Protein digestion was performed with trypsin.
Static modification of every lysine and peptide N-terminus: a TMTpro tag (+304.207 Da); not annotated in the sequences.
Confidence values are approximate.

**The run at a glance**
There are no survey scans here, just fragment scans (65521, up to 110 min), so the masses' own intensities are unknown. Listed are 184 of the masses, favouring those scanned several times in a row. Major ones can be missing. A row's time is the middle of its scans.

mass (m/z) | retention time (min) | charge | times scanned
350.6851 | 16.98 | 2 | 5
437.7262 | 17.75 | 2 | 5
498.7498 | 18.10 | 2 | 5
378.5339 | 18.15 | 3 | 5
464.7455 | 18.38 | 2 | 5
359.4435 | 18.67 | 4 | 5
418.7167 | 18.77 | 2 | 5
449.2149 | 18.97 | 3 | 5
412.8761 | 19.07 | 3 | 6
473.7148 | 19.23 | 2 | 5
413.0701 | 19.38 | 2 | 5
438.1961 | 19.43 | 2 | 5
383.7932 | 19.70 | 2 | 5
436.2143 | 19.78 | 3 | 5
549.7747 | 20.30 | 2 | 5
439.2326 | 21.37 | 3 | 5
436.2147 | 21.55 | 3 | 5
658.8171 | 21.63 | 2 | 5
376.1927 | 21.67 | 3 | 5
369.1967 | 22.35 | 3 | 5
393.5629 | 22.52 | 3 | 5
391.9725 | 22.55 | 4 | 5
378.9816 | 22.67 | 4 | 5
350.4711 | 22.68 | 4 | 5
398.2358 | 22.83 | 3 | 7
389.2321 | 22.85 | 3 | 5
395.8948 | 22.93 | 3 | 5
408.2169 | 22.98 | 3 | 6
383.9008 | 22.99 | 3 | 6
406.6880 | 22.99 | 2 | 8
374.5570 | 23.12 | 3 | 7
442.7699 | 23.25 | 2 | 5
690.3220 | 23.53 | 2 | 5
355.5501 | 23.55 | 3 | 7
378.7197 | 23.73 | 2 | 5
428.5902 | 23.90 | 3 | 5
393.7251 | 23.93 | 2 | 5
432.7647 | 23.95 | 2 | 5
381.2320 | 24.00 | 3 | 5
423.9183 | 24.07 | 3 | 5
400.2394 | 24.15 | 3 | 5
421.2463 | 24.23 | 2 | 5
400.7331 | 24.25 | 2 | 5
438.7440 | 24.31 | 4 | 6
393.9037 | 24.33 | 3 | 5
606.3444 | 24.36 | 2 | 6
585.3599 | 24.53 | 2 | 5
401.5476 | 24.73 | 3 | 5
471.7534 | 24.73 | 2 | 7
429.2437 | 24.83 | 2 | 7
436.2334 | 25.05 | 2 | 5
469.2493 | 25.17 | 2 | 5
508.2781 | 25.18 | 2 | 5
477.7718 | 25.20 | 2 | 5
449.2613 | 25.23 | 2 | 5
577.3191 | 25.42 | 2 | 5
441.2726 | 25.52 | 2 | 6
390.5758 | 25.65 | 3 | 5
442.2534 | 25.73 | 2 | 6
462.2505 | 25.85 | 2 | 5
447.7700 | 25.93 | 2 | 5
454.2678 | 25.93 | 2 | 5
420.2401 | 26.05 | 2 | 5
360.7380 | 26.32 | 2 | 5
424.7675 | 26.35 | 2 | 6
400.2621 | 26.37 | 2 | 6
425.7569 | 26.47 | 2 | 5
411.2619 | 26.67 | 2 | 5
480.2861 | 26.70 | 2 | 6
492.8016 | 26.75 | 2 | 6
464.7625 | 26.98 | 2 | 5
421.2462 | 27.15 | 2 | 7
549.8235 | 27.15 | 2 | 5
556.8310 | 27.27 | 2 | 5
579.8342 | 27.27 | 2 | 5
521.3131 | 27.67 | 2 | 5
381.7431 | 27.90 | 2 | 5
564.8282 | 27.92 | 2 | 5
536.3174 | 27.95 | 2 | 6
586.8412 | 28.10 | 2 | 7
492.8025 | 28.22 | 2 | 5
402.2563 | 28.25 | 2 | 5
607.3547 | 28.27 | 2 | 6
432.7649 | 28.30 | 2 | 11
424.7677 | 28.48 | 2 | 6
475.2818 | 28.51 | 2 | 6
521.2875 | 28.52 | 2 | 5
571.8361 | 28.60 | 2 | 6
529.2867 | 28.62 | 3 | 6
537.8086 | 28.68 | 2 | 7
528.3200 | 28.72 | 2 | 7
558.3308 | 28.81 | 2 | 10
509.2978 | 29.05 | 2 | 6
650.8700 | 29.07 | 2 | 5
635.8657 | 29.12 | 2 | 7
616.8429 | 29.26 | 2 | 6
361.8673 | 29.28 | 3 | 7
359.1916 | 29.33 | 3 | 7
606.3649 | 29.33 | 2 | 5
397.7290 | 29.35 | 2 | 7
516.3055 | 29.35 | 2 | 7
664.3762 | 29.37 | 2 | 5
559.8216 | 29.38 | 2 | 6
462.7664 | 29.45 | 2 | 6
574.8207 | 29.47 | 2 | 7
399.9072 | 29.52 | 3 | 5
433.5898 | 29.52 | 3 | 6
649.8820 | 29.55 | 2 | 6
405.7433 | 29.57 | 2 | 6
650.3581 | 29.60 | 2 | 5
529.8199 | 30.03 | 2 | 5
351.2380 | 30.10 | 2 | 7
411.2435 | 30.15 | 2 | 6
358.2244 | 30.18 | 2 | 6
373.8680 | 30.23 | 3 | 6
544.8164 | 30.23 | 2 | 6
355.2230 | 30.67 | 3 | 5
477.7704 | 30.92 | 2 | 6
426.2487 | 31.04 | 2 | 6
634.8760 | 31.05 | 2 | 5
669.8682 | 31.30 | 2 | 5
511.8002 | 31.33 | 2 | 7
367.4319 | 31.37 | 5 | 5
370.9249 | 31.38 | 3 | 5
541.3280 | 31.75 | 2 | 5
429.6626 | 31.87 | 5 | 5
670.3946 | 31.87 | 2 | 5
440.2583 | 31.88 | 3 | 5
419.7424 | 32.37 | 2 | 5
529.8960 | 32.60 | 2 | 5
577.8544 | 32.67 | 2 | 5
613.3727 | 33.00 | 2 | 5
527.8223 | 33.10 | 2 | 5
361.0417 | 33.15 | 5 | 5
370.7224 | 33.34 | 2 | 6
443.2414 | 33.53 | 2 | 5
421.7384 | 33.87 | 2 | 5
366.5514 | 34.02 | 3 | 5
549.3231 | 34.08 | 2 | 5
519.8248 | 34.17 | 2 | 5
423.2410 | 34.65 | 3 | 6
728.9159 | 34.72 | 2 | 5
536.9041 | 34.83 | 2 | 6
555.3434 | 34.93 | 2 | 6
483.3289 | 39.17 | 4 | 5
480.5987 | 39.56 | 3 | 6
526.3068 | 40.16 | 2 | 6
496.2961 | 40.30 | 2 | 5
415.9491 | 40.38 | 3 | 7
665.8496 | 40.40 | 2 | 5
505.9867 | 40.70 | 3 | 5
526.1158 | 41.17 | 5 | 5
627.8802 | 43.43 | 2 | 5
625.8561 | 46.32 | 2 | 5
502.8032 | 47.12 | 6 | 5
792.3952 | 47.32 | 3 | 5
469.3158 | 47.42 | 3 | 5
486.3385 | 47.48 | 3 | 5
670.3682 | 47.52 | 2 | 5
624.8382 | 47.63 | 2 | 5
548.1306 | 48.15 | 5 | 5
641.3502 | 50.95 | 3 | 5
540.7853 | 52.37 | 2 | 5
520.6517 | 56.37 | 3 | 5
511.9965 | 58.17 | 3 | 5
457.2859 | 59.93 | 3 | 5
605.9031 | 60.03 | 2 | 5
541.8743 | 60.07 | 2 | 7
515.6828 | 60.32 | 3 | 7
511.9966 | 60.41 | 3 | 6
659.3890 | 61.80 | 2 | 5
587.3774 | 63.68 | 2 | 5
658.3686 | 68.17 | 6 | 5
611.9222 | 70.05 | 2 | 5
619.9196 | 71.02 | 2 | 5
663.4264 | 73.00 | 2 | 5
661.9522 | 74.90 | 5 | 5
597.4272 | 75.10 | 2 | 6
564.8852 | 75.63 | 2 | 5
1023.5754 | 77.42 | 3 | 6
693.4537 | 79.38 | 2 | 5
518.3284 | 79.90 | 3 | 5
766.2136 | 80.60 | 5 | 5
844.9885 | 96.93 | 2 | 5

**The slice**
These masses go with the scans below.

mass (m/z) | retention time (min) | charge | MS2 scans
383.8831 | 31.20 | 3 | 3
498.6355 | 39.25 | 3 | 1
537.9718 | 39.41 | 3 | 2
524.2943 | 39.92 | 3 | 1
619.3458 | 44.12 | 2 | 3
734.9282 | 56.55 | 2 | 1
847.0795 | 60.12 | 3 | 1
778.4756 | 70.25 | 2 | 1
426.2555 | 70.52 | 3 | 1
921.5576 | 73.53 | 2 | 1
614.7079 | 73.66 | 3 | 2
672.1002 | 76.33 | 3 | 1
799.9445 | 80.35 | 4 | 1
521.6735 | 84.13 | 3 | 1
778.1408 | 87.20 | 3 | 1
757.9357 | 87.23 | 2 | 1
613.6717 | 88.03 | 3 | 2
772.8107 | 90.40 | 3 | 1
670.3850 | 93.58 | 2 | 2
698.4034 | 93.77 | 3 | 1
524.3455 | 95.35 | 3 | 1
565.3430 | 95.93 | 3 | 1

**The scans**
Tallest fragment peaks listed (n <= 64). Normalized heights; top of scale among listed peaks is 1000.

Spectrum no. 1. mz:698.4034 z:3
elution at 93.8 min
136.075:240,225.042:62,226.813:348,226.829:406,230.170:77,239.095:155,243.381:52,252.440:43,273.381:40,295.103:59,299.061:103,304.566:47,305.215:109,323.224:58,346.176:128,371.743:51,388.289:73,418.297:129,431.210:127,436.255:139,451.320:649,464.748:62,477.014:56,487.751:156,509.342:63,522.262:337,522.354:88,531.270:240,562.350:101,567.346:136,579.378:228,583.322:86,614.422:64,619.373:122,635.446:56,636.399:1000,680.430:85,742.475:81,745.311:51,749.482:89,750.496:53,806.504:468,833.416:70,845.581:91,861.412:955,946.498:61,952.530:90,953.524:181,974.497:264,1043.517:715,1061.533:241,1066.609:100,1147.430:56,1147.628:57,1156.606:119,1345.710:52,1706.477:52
Peptide: MFDYISLLGIGQK
Assignment confidence: confident, 99%
Other possibilities: n/a
Identified fragments:
ion	m/z
imm Y	136.075
intact tag	305.215
b1	436.255
y1	451.320
y2-NH3	562.350
y2	579.378
b2	583.322
y3-NH3	619.373
y3	636.399
y4	749.482
y5	806.504
a4	833.416
b4	861.412
a5	946.498
b5	974.497
b6-H2O	1043.517
b6	1061.533
b7-H2O	1156.606

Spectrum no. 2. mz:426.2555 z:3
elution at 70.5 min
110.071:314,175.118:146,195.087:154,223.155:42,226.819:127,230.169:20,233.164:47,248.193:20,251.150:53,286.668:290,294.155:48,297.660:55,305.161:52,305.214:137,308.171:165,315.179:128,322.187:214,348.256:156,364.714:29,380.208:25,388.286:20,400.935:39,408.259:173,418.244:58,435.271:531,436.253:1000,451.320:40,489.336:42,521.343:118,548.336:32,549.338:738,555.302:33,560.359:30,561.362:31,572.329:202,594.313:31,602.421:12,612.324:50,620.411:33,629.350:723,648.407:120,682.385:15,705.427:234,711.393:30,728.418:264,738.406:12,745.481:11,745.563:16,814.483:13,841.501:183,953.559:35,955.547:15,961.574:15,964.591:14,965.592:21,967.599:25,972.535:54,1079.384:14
Peptide: MLVGHLFR
Assignment confidence: confident, 99%
Other possibilities: n/a
Identified fragments:
ion	m/z
imm H	110.071
y1	175.118
int(GH)	195.087
int(HL-CO)	223.155
int(HL)	251.150
y4^2+	286.668
int(VGH)	294.155
y2-NH3	305.161
intact tag	305.214
int(GHL)	308.171
y5^2+	315.179
y2	322.187
y6^2+	364.714
a1	408.259
y3-NH3	418.244
y3	435.271
b1	436.253
a2	521.343
b2	549.338
y4-NH3	555.302
y4	572.329
y5-NH3	612.324
a3	620.411
y5	629.350
b3	648.407
b4	705.427
y6-NH3	711.393
y6	728.418
y7	841.501

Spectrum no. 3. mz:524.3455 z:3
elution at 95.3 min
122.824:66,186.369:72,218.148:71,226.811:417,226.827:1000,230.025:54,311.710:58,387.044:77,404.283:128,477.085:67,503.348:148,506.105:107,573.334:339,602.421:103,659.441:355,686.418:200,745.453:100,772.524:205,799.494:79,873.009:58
Peptide: VVVGLLLGEVIR
Assignment confidence: confident, 98%
Other possibilities: n/a
Identified fragments:
ion	m/z
b1	404.283
b2	503.348
y5	573.334
b3	602.421
b4	659.441
y6	686.418
b5	772.524
y7	799.494

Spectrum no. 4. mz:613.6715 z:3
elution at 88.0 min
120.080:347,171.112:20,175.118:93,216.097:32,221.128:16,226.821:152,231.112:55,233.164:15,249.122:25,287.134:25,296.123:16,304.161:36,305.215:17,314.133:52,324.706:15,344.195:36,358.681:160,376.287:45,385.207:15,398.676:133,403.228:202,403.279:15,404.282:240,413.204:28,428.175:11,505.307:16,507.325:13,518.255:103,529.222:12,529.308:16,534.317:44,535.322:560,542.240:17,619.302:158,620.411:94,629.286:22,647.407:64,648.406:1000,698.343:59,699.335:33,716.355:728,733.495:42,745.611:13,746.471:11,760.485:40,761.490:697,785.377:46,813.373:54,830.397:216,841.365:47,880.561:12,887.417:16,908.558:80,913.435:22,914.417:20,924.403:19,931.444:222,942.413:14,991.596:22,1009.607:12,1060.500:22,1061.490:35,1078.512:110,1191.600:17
Peptide: VMLLFTNPTDVER
Assignment confidence: confident, 99%
Other possibilities: n/a
Identified fragments:
ion	m/z
imm F	120.080
y1	175.118
int(TN)	216.097
int(FT-CO)	221.128
int(FT-H2O)	231.112
int(FT)	249.122
y2-NH3	287.134
int(PTD-H2O)	296.123
y2	304.161
intact tag	305.215
int(PTD)	314.133
y6^2+	358.681
a1	376.287
y3	403.228
b1	404.282
int(PTDV)	413.204
int(NPTD)	428.175
a2	507.325
y4	518.255
b2	535.322
int(PTDVE)	542.240
y5	619.302
a3	620.411
b3	648.406
y6-H2O	698.343
y6-NH3	699.335
y6	716.355
a4	733.495
b4	761.490
y7-NH3	813.373
y7	830.397
a5	880.561
b5	908.558
y8-H2O	913.435
y8-NH3	914.417
y8	931.444
b6-H2O	991.596
b6	1009.607
y9-H2O	1060.500
y9-NH3	1061.490
y9	1078.512
y10	1191.600

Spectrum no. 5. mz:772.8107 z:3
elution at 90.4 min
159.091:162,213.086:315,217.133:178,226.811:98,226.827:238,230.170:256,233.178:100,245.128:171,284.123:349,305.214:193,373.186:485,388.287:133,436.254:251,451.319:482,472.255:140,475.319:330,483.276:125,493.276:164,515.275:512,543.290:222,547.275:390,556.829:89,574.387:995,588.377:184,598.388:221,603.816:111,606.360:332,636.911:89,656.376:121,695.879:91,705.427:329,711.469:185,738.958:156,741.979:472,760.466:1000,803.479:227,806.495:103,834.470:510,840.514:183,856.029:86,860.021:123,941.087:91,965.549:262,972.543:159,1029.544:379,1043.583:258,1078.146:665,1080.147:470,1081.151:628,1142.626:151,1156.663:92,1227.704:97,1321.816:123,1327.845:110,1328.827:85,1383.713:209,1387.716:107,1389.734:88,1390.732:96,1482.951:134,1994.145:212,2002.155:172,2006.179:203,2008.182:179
Peptide: MGLVEPLKELFK
Assignment confidence: confident, 99%
Other possibilities: n/a
Identified fragments:
ion	m/z
intact tag	305.214
b1	436.254
y1	451.319
b2	493.276
y2	598.388
b3	606.360
y5^2+	636.911
b4	705.427
y3	711.469
b8^2+	738.958
y7^2+	741.979
b9^2+	803.479
y8^2+	806.495
b5	834.470
y4	840.514
y9^2+	856.029
b10^2+	860.021
y11^2+	941.087
y7	1482.951
Probably co-isolated: GIVWPDAIAPFQVAILPM[Oxidation]NM[Oxidation]HK (4+), giving b2 475.319, b3 574.387, y2 588.377, b4 760.466, b6 972.543, b7 1043.583, b8 1156.663, b9 1227.704

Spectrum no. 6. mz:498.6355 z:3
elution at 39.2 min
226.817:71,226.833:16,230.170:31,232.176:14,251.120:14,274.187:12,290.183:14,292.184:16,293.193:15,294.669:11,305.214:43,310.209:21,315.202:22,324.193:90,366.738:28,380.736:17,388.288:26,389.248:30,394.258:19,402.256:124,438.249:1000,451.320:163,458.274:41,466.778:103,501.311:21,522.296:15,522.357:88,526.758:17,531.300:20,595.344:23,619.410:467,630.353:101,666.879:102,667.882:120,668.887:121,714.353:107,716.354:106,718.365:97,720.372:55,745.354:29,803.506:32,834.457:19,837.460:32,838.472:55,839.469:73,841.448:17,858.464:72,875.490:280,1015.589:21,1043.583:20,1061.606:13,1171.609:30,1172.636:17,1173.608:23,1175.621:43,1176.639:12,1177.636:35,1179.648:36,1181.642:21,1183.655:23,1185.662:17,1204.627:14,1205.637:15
Peptide: RGEIDPAK
Assignment confidence: probable, 85%
Other possibilities: something else (unlikely, 15%)
Identified fragments:
ion	m/z
intact tag	305.214
y3^2+	310.209
b3^2+	324.193
b4^2+	380.736
b5^2+	438.249
y1	451.320
b2-NH3	501.311
b7^2+	522.296
y2	522.357
y3	619.410
b3-NH3	630.353
b5-NH3	858.464
b5	875.490
a7	1015.589
b7	1043.583

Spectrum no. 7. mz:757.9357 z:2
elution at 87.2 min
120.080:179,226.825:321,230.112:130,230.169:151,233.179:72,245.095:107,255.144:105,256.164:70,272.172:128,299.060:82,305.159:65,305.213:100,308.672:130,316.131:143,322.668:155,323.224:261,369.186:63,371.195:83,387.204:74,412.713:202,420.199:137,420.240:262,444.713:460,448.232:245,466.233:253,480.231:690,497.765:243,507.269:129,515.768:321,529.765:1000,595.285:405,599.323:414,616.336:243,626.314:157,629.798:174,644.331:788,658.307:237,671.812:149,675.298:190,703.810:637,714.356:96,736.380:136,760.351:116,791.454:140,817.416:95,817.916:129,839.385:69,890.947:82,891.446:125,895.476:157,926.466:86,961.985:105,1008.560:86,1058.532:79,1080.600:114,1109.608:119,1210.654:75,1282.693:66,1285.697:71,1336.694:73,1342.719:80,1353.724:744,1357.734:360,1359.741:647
Peptide: TTIGNFAALFR
Assignment confidence: probable, 90%
Other possibilities: n/a
Identified fragments:
ion	m/z
imm F	120.080
y2-NH3	305.159
intact tag	305.213
b5	791.454
y8	895.476
y9	1008.560
b8	1080.600
y10	1109.608

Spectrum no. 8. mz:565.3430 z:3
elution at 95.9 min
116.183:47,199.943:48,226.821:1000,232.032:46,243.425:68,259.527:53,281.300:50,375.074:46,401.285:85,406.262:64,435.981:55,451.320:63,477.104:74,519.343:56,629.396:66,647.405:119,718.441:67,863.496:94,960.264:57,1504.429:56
Peptide: TLQALSFLDLLR
Assignment confidence: confident, 99%
Other possibilities: n/a
Identified fragments:
ion	m/z
y3	401.285
b1	406.262
b2	519.343
y5	629.396
b3	647.405
b4	718.441
y7	863.496

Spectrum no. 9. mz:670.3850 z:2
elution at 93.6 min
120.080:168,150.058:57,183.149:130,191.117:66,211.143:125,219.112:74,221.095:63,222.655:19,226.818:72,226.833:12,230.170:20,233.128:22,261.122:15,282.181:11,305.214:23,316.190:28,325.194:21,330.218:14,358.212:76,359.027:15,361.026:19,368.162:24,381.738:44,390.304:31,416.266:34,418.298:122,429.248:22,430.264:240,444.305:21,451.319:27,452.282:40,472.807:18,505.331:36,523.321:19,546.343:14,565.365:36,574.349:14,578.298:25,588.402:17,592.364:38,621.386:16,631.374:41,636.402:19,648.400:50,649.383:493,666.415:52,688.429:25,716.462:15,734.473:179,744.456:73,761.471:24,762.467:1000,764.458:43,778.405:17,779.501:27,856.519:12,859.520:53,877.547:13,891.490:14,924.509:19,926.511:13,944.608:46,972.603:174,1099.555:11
Peptide: ISSGLPIFAM
Assignment confidence: confident, 99%
Other possibilities: n/a
Identified fragments:
ion	m/z
imm F	120.080
y1	150.058
int(LP-CO)	183.149
int(FA-CO)	191.117
int(LP)	211.143
int(FA)	219.112
y2	221.095
intact tag	305.214
int(PIF)	358.212
y3	368.162
a1	390.304
b1	418.298
int(PIFA)	429.248
b2	505.331
b3-H2O	574.349
y5	578.298
b3	592.364
a4	621.386
b4-H2O	631.374
b4	649.383
a5	734.473
b5-H2O	744.456
b5	762.467
b6	859.520
a7	944.608
b7	972.603

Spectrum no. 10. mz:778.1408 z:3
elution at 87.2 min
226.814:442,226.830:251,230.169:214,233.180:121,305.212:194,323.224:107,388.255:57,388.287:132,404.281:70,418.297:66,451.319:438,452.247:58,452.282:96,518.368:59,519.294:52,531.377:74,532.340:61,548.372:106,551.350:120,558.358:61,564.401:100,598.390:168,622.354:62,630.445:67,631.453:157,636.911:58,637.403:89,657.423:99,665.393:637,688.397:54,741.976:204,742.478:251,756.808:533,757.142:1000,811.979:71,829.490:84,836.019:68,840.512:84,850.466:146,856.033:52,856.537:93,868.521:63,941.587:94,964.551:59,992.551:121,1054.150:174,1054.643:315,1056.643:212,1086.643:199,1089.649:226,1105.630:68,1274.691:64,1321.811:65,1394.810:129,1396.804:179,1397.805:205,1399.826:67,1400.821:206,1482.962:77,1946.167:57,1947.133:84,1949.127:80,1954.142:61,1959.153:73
Against scan 5, this peptide measures about 15.99 Da heavier. Shared peaks include that scan's y1, y2, y4, y5^2+, y7, y7^2+ and y9^2+. Moved by the same mass: scan 5's b1 to 452.247, b3 to 622.354, b5 to 850.466.
Peptide: M[Oxidation]GLVEPLKELFK
Assignment confidence: probable, 90%
Other possibilities: n/a
Identified fragments:
ion	m/z
intact tag	305.212
y1	451.319
b1	452.247
b3-CH4SO	558.358
y2	598.390
b3	622.354
y5^2+	636.911
b4-CH4SO	657.423
y7^2+	741.976
y7^2+ iso1	742.478
p-CH4SO^3+	756.808
p-CH4SO^3+ iso1	757.142
y4	840.512
b5	850.466
y9^2+	856.033
y9^2+ iso1	856.537
y7	1482.962

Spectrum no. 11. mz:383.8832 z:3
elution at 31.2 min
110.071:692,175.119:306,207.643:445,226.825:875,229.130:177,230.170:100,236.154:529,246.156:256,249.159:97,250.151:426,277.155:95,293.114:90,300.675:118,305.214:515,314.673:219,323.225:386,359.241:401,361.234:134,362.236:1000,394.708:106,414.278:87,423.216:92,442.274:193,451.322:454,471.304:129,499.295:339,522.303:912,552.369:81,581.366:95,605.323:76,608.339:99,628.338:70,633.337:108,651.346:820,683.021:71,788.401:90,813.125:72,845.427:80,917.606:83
Peptide: GHEYLAR
Assignment confidence: confident, 99%
Other possibilities: n/a
Identified fragments:
ion	m/z
imm H	110.071
y1	175.119
y2-NH3	229.130
y2	246.156
int(YL-CO)	249.159
b2^2+	250.151
int(YL)	277.155
int(EY)	293.114
intact tag	305.214
b3^2+	314.673
y3	359.241
b1	362.236
y6^2+	394.708
a2	471.304
b2	499.295
y4	522.303
b3	628.338
y5-H2O	633.337
y5	651.346
y6	788.401

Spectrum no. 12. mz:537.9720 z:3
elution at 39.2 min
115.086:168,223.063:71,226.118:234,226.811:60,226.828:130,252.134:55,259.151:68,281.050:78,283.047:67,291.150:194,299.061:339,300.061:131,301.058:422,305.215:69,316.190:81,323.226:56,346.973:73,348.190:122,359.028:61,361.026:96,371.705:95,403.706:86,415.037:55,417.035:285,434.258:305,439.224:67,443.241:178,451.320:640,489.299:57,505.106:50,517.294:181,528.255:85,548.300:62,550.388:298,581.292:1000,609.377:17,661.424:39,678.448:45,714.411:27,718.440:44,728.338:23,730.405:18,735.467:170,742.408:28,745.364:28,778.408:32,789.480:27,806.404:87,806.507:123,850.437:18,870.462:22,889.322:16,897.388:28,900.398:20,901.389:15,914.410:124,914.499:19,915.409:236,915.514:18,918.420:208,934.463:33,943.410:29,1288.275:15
Peptide: EM[Oxidation]PQAGQVK
Assignment confidence: confident, 99%
Other possibilities: n/a
Identified fragments:
ion	m/z
intact tag	305.215
b1	434.258
y1	451.320
b2-CH4SO	517.294
y2	550.388
b2	581.292
y3-NH3	661.424
y3	678.448
y4-NH3	718.440
y4	735.467
b4-CH4SO	742.408
a4	778.408
y5-NH3	789.480
b4	806.404
y5	806.507
b6-CH4SO	870.462
b6	934.463

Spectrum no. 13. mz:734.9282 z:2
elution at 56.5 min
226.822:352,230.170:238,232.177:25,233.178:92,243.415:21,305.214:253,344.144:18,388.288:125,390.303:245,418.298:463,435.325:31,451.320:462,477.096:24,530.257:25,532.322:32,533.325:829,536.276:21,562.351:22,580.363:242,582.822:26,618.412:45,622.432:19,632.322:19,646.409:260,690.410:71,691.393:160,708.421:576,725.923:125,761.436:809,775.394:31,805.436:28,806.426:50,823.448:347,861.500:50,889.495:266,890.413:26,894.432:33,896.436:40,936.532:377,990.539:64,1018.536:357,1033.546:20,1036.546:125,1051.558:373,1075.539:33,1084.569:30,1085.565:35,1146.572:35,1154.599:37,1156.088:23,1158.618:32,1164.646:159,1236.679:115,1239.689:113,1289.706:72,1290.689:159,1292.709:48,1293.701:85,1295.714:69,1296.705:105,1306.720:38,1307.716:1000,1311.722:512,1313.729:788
Peptide: IDIDQEK
Assignment confidence: probable, 95%
Other possibilities: n/a
Identified fragments:
ion	m/z
intact tag	305.214
int(DID)	344.144
a1	390.303
b1	418.298
y1	451.320
b2	533.325
y2-H2O	562.351
y2	580.363
a3	618.412
b3	646.409
y3-H2O	690.410
y3-NH3	691.393
y3	708.421
p-H2O^2+	725.923
b4	761.436
y4-H2O	805.436
y4-NH3	806.426
y4	823.448
a5	861.500
b5	889.495
y5	936.532
a6	990.539
b6	1018.536
y6-H2O	1033.546
y6	1051.558

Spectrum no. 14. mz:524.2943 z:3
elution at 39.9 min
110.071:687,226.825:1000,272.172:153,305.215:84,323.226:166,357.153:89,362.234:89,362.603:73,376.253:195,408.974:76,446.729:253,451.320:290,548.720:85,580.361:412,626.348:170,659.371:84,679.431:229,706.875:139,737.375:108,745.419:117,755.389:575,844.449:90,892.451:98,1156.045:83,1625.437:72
Peptide: AYSEHVEK
Assignment confidence: confident, 99%
Other possibilities: n/a
Identified fragments:
ion	m/z
imm H	110.071
intact tag	305.215
b1	376.253
b5^2+	446.729
y1	451.320
y2	580.361
b3	626.348
y3	679.431
b4-H2O	737.375
b4	755.389
b5	892.451

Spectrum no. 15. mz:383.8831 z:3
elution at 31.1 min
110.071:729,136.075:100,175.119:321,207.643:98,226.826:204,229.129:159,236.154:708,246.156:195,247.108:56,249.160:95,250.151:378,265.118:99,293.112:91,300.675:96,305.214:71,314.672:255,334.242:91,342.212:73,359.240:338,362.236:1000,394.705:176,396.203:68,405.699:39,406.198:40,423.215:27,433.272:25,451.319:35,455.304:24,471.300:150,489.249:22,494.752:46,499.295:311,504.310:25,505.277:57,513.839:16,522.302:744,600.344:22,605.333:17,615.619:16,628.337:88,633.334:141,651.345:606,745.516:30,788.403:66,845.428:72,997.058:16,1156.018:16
Same precursor as scan 11 and at about the same time. Shared peaks include scan 11's b3^2+, y1, y2, y3, y4, y5, y6 and y6^2+.
Peptide: GHEYLAR
Assignment confidence: confident, 99%
Other possibilities: n/a
Identified fragments:
ion	m/z
imm H	110.071
imm Y	136.075
y1	175.119
y2-NH3	229.129
y2	246.156
b2^2+	250.151
int(EY-CO)	265.118
int(EY)	293.112
intact tag	305.214
b3^2+	314.672
a1	334.242
y3-NH3	342.212
y3	359.240
b1	362.236
y6^2+	394.705
b4^2+	396.203
int(EYL)	406.198
a2	471.300
b2	499.295
y4-NH3	505.277
y4	522.302
a3	600.344
b3	628.337
y5-H2O	633.334
y5	651.345
y6	788.403

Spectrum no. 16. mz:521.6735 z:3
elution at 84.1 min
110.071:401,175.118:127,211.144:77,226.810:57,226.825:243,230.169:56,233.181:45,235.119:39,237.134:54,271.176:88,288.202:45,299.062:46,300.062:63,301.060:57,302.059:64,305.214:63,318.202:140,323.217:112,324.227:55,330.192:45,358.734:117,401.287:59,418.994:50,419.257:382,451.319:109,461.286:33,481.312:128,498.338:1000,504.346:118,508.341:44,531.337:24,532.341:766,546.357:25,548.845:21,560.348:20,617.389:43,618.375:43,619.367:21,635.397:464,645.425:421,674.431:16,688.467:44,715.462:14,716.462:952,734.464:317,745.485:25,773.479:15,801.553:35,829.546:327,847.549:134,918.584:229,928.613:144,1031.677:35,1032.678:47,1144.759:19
Peptide: NLLAIVHPILR
Assignment confidence: confident, 99%
Other possibilities: n/a
Identified fragments:
ion	m/z
imm H	110.071
y1	175.118
int(PI)	211.144
int(HP)	235.119
int(VH)	237.134
y2-NH3	271.176
y2	288.202
intact tag	305.214
y5^2+	318.202
int(PIL)	324.227
y3	401.287
b1	419.257
int(HPIL)	461.286
y4-NH3	481.312
y4	498.338
a2	504.346
b2	532.341
y5-NH3	618.375
y5	635.397
b3	645.425
a4	688.467
b4	716.462
y6	734.464
a5	801.553
b5	829.546
y7	847.549
y8	918.584
b6	928.613
y9	1031.677
y10	1144.759

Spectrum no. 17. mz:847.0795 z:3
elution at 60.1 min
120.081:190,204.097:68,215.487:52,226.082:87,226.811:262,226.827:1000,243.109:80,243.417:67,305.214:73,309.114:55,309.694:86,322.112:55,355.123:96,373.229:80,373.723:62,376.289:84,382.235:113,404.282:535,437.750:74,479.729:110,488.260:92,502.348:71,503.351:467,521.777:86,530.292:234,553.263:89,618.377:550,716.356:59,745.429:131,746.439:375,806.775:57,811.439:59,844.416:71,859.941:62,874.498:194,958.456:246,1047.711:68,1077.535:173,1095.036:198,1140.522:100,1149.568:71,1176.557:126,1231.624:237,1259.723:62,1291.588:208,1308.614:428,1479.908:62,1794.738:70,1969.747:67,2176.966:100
Peptide: VVDQQNAGDPAYRPMAGNFAN
Assignment confidence: confident, 99%
Other possibilities: n/a
Identified fragments:
ion	m/z
imm F	120.081
y2	204.097
int(QN)	243.109
intact tag	305.214
a1	376.289
b1	404.282
int(PAYR)	488.260
b2	503.351
b3	618.377
int(PAYRPM)	716.356
b4	746.439
b13^2+	859.941
b5	874.498
b18^2+	1095.036
y10	1140.522
b9	1231.624
y12-NH3	1291.588
y12	1308.614

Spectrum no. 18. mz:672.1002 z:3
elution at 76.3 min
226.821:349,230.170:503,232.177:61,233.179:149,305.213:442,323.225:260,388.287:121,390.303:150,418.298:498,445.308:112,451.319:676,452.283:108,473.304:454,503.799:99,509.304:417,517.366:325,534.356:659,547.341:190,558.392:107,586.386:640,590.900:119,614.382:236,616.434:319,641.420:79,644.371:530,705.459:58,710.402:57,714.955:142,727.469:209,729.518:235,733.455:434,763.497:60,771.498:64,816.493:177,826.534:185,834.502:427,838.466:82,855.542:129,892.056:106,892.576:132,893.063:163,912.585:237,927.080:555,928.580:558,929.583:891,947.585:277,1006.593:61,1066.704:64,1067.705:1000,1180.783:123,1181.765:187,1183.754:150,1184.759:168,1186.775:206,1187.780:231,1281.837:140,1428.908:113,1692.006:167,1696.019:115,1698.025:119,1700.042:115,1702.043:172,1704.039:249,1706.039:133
Peptide: PALFTLPSKK
Assignment confidence: confident, 99%
Other possibilities: n/a
Identified fragments:
ion	m/z
intact tag	305.213
a2	445.308
y1	451.319
b2	473.304
y4^2+	534.356
a3	558.392
b3	586.386
y5^2+	590.900
y6^2+	641.420
a4	705.459
y7^2+	714.955
b4	733.455
y8^2+	771.498
b5-H2O	816.493
b5	834.502
b6-H2O	929.583
b6	947.585
y4	1067.705
y5	1180.783
y6	1281.837
y7	1428.908

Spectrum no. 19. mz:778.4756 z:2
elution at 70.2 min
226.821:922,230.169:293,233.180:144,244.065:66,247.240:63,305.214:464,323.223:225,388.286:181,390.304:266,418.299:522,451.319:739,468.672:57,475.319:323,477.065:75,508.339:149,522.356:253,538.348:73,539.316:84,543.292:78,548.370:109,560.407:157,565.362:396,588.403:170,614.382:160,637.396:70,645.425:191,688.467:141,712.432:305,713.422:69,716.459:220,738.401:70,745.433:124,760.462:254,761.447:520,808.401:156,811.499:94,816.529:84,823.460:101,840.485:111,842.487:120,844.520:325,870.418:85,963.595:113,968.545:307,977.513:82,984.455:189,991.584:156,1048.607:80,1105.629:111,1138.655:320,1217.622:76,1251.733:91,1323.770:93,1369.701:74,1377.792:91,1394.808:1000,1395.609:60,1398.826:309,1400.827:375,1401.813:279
Peptide: LGLGAQFGGK
Assignment confidence: confident, 99%
Other possibilities: n/a
Identified fragments:
ion	m/z
intact tag	305.214
a1	390.304
b1	418.299
y1	451.319
b2	475.319
y2	508.339
a3	560.407
y3	565.362
b3	588.403
b4	645.425
a5	688.467
y4	712.432
b5	716.459
a6	816.529
y5-NH3	823.460
y5	840.485
b6	844.520
a7	963.595
y7	968.545
b7	991.584
b8	1048.607
b9	1105.629
y9	1138.655

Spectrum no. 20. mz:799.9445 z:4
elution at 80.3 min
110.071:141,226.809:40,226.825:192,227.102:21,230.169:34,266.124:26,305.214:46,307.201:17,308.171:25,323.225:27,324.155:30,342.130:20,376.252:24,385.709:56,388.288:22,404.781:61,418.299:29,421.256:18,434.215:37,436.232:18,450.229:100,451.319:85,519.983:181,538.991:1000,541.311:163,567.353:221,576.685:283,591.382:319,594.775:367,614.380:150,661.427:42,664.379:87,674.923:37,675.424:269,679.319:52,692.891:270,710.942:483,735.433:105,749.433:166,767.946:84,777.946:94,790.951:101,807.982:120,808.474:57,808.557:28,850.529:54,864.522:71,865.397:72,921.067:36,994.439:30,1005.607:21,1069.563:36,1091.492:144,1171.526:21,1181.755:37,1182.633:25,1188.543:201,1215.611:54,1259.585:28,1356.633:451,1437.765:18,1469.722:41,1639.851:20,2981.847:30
Peptide: AKPYLPAAHGLLPAPPEWASMSQR
Assignment confidence: confident, 99%
Other possibilities: n/a
Identified fragments:
ion	m/z
imm H	110.071
int(PE)	227.102
int(AHG)	266.124
intact tag	305.214
int(HGL)	308.171
int(PPE)	324.155
b1	376.252
b2^2+	404.781
int(HGLL)	421.256
int(PAAHG)	434.215
b9^3+	519.983
b10^3+	538.991
b11^3+	576.685
b5^2+	591.382
y10^2+	594.775
b12^3+	614.380
b7^2+	675.424
y6	679.319
b8^2+	710.942
b10^2+	807.982
b2	808.557
b11^2+	864.522
y7	865.397
b12^2+	921.067
y8	994.439
y9	1091.492
y10-NH3	1171.526
b5	1181.755
y10	1188.543
y11	1259.585
y12	1356.633
y13	1469.722

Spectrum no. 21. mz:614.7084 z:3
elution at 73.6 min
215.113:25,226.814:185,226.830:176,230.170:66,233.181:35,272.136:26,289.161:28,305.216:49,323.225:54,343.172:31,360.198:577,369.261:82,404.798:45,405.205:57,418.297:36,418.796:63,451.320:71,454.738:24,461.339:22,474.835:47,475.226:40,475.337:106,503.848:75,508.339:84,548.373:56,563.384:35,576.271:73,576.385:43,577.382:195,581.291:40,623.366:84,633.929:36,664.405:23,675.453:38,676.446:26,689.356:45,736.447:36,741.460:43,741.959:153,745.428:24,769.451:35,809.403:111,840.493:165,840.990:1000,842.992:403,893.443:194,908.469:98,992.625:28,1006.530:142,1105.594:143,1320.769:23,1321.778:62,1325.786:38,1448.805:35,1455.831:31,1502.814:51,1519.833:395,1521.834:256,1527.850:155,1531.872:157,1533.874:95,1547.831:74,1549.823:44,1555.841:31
Peptide: KVLGFITDAGGR
Assignment confidence: confident, 99%
Other possibilities: n/a
Identified fragments:
ion	m/z
y2-NH3	215.113
y3-NH3	272.136
y3	289.161
intact tag	305.216
y4-NH3	343.172
y4	360.198
b1^2+	369.261
b2^2+	418.796
y5	475.226
b3^2+	475.337
b4^2+	503.848
y6	576.271
b5^2+	577.382
b6^2+	633.929
y7	689.356
b8^2+	741.959
y9	893.443
y10	1006.530
y11	1105.594
Probably co-isolated: EM[Oxidation]LDVVVIDGK (3+), giving y1 451.320, y2 508.339, b2 581.291, y3 623.366, y4 736.447, b4 809.403, b5 908.469

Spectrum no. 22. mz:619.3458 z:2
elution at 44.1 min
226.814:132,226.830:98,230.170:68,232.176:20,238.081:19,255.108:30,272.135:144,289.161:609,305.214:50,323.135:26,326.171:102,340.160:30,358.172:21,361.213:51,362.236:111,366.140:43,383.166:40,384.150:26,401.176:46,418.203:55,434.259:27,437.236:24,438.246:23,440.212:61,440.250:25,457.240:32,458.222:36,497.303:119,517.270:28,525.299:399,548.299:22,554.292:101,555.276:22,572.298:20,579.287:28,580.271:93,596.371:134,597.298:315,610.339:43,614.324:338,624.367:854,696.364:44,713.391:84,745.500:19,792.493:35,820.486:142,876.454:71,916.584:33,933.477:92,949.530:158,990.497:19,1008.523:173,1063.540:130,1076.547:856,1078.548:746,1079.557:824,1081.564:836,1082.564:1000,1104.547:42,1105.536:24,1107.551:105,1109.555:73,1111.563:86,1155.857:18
Peptide: GYVPVENR
Assignment confidence: confident, 99%
Other possibilities: n/a
Identified fragments:
ion	m/z
y2-NH3	272.135
y2	289.161
intact tag	305.214
int(PVE)	326.171
b1	362.236
y3-NH3	401.176
y3	418.203
int(PVEN)	440.212
a2	497.303
y4	517.270
b2	525.299
a3	596.371
y5-NH3	597.298
p-H2O^2+	610.339
y5	614.324
b3	624.367
y6-NH3	696.364
y6	713.391
a5	792.493
b5	820.486
y7	876.454
b6	949.530

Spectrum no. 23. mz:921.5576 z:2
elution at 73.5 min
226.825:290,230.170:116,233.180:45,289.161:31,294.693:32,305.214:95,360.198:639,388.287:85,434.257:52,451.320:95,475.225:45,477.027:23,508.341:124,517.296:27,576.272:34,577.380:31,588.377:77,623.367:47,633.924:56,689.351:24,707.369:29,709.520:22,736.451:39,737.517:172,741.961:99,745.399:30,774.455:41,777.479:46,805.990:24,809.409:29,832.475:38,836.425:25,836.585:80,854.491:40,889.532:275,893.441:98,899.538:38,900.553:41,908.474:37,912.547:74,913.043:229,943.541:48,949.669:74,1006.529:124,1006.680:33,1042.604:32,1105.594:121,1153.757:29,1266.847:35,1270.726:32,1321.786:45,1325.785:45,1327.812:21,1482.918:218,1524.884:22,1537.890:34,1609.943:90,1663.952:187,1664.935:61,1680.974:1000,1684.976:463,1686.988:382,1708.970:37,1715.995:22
Same neutral mass as scan 21, in a different charge state and at about the same time. Recurring here: scan 21's y3, y4, y5, y6, y7, y9, y10 and y11.
Peptide: KVLGFITDAGGR
Assignment confidence: confident, 99%
Other possibilities: n/a
Identified fragments:
ion	m/z
y3	289.161
intact tag	305.214
y4	360.198
y5	475.225
y6	576.272
b6^2+	633.924
y7	689.351
a1	709.520
b1	737.517
b8^2+	741.961
b9^2+	777.479
b10^2+	805.990
y8	836.425
b2	836.585
y9	893.441
p-H2O^2+	912.547
p-NH3^2+	913.043
b3	949.669
y10	1006.529
b4	1006.680
y11	1105.594
b5	1153.757
b6	1266.847
b8	1482.918

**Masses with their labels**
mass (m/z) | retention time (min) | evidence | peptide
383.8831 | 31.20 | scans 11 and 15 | GHEYLAR
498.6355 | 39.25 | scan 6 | RGEIDPAK
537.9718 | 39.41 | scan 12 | EM[Oxidation]PQAGQVK
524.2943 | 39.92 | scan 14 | AYSEHVEK
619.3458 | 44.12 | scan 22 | GYVPVENR
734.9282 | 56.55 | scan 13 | IDIDQEK
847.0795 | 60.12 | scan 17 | VVDQQNAGDPAYRPMAGNFAN
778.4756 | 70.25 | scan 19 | LGLGAQFGGK
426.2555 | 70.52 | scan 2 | MLVGHLFR
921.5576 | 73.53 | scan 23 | KVLGFITDAGGR
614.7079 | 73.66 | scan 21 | KVLGFITDAGGR
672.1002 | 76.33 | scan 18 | PALFTLPSKK
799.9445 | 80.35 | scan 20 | AKPYLPAAHGLLPAPPEWASMSQR
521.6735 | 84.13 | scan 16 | NLLAIVHPILR
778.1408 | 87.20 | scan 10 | M[Oxidation]GLVEPLKELFK
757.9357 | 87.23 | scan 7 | TTIGNFAALFR
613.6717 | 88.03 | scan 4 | VMLLFTNPTDVER
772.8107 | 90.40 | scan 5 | MGLVEPLKELFK
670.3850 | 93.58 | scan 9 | ISSGLPIFAM
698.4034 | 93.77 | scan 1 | MFDYISLLGIGQK
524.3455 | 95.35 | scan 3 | VVVGLLLGEVIR
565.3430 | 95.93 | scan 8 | TLQALSFLDLLR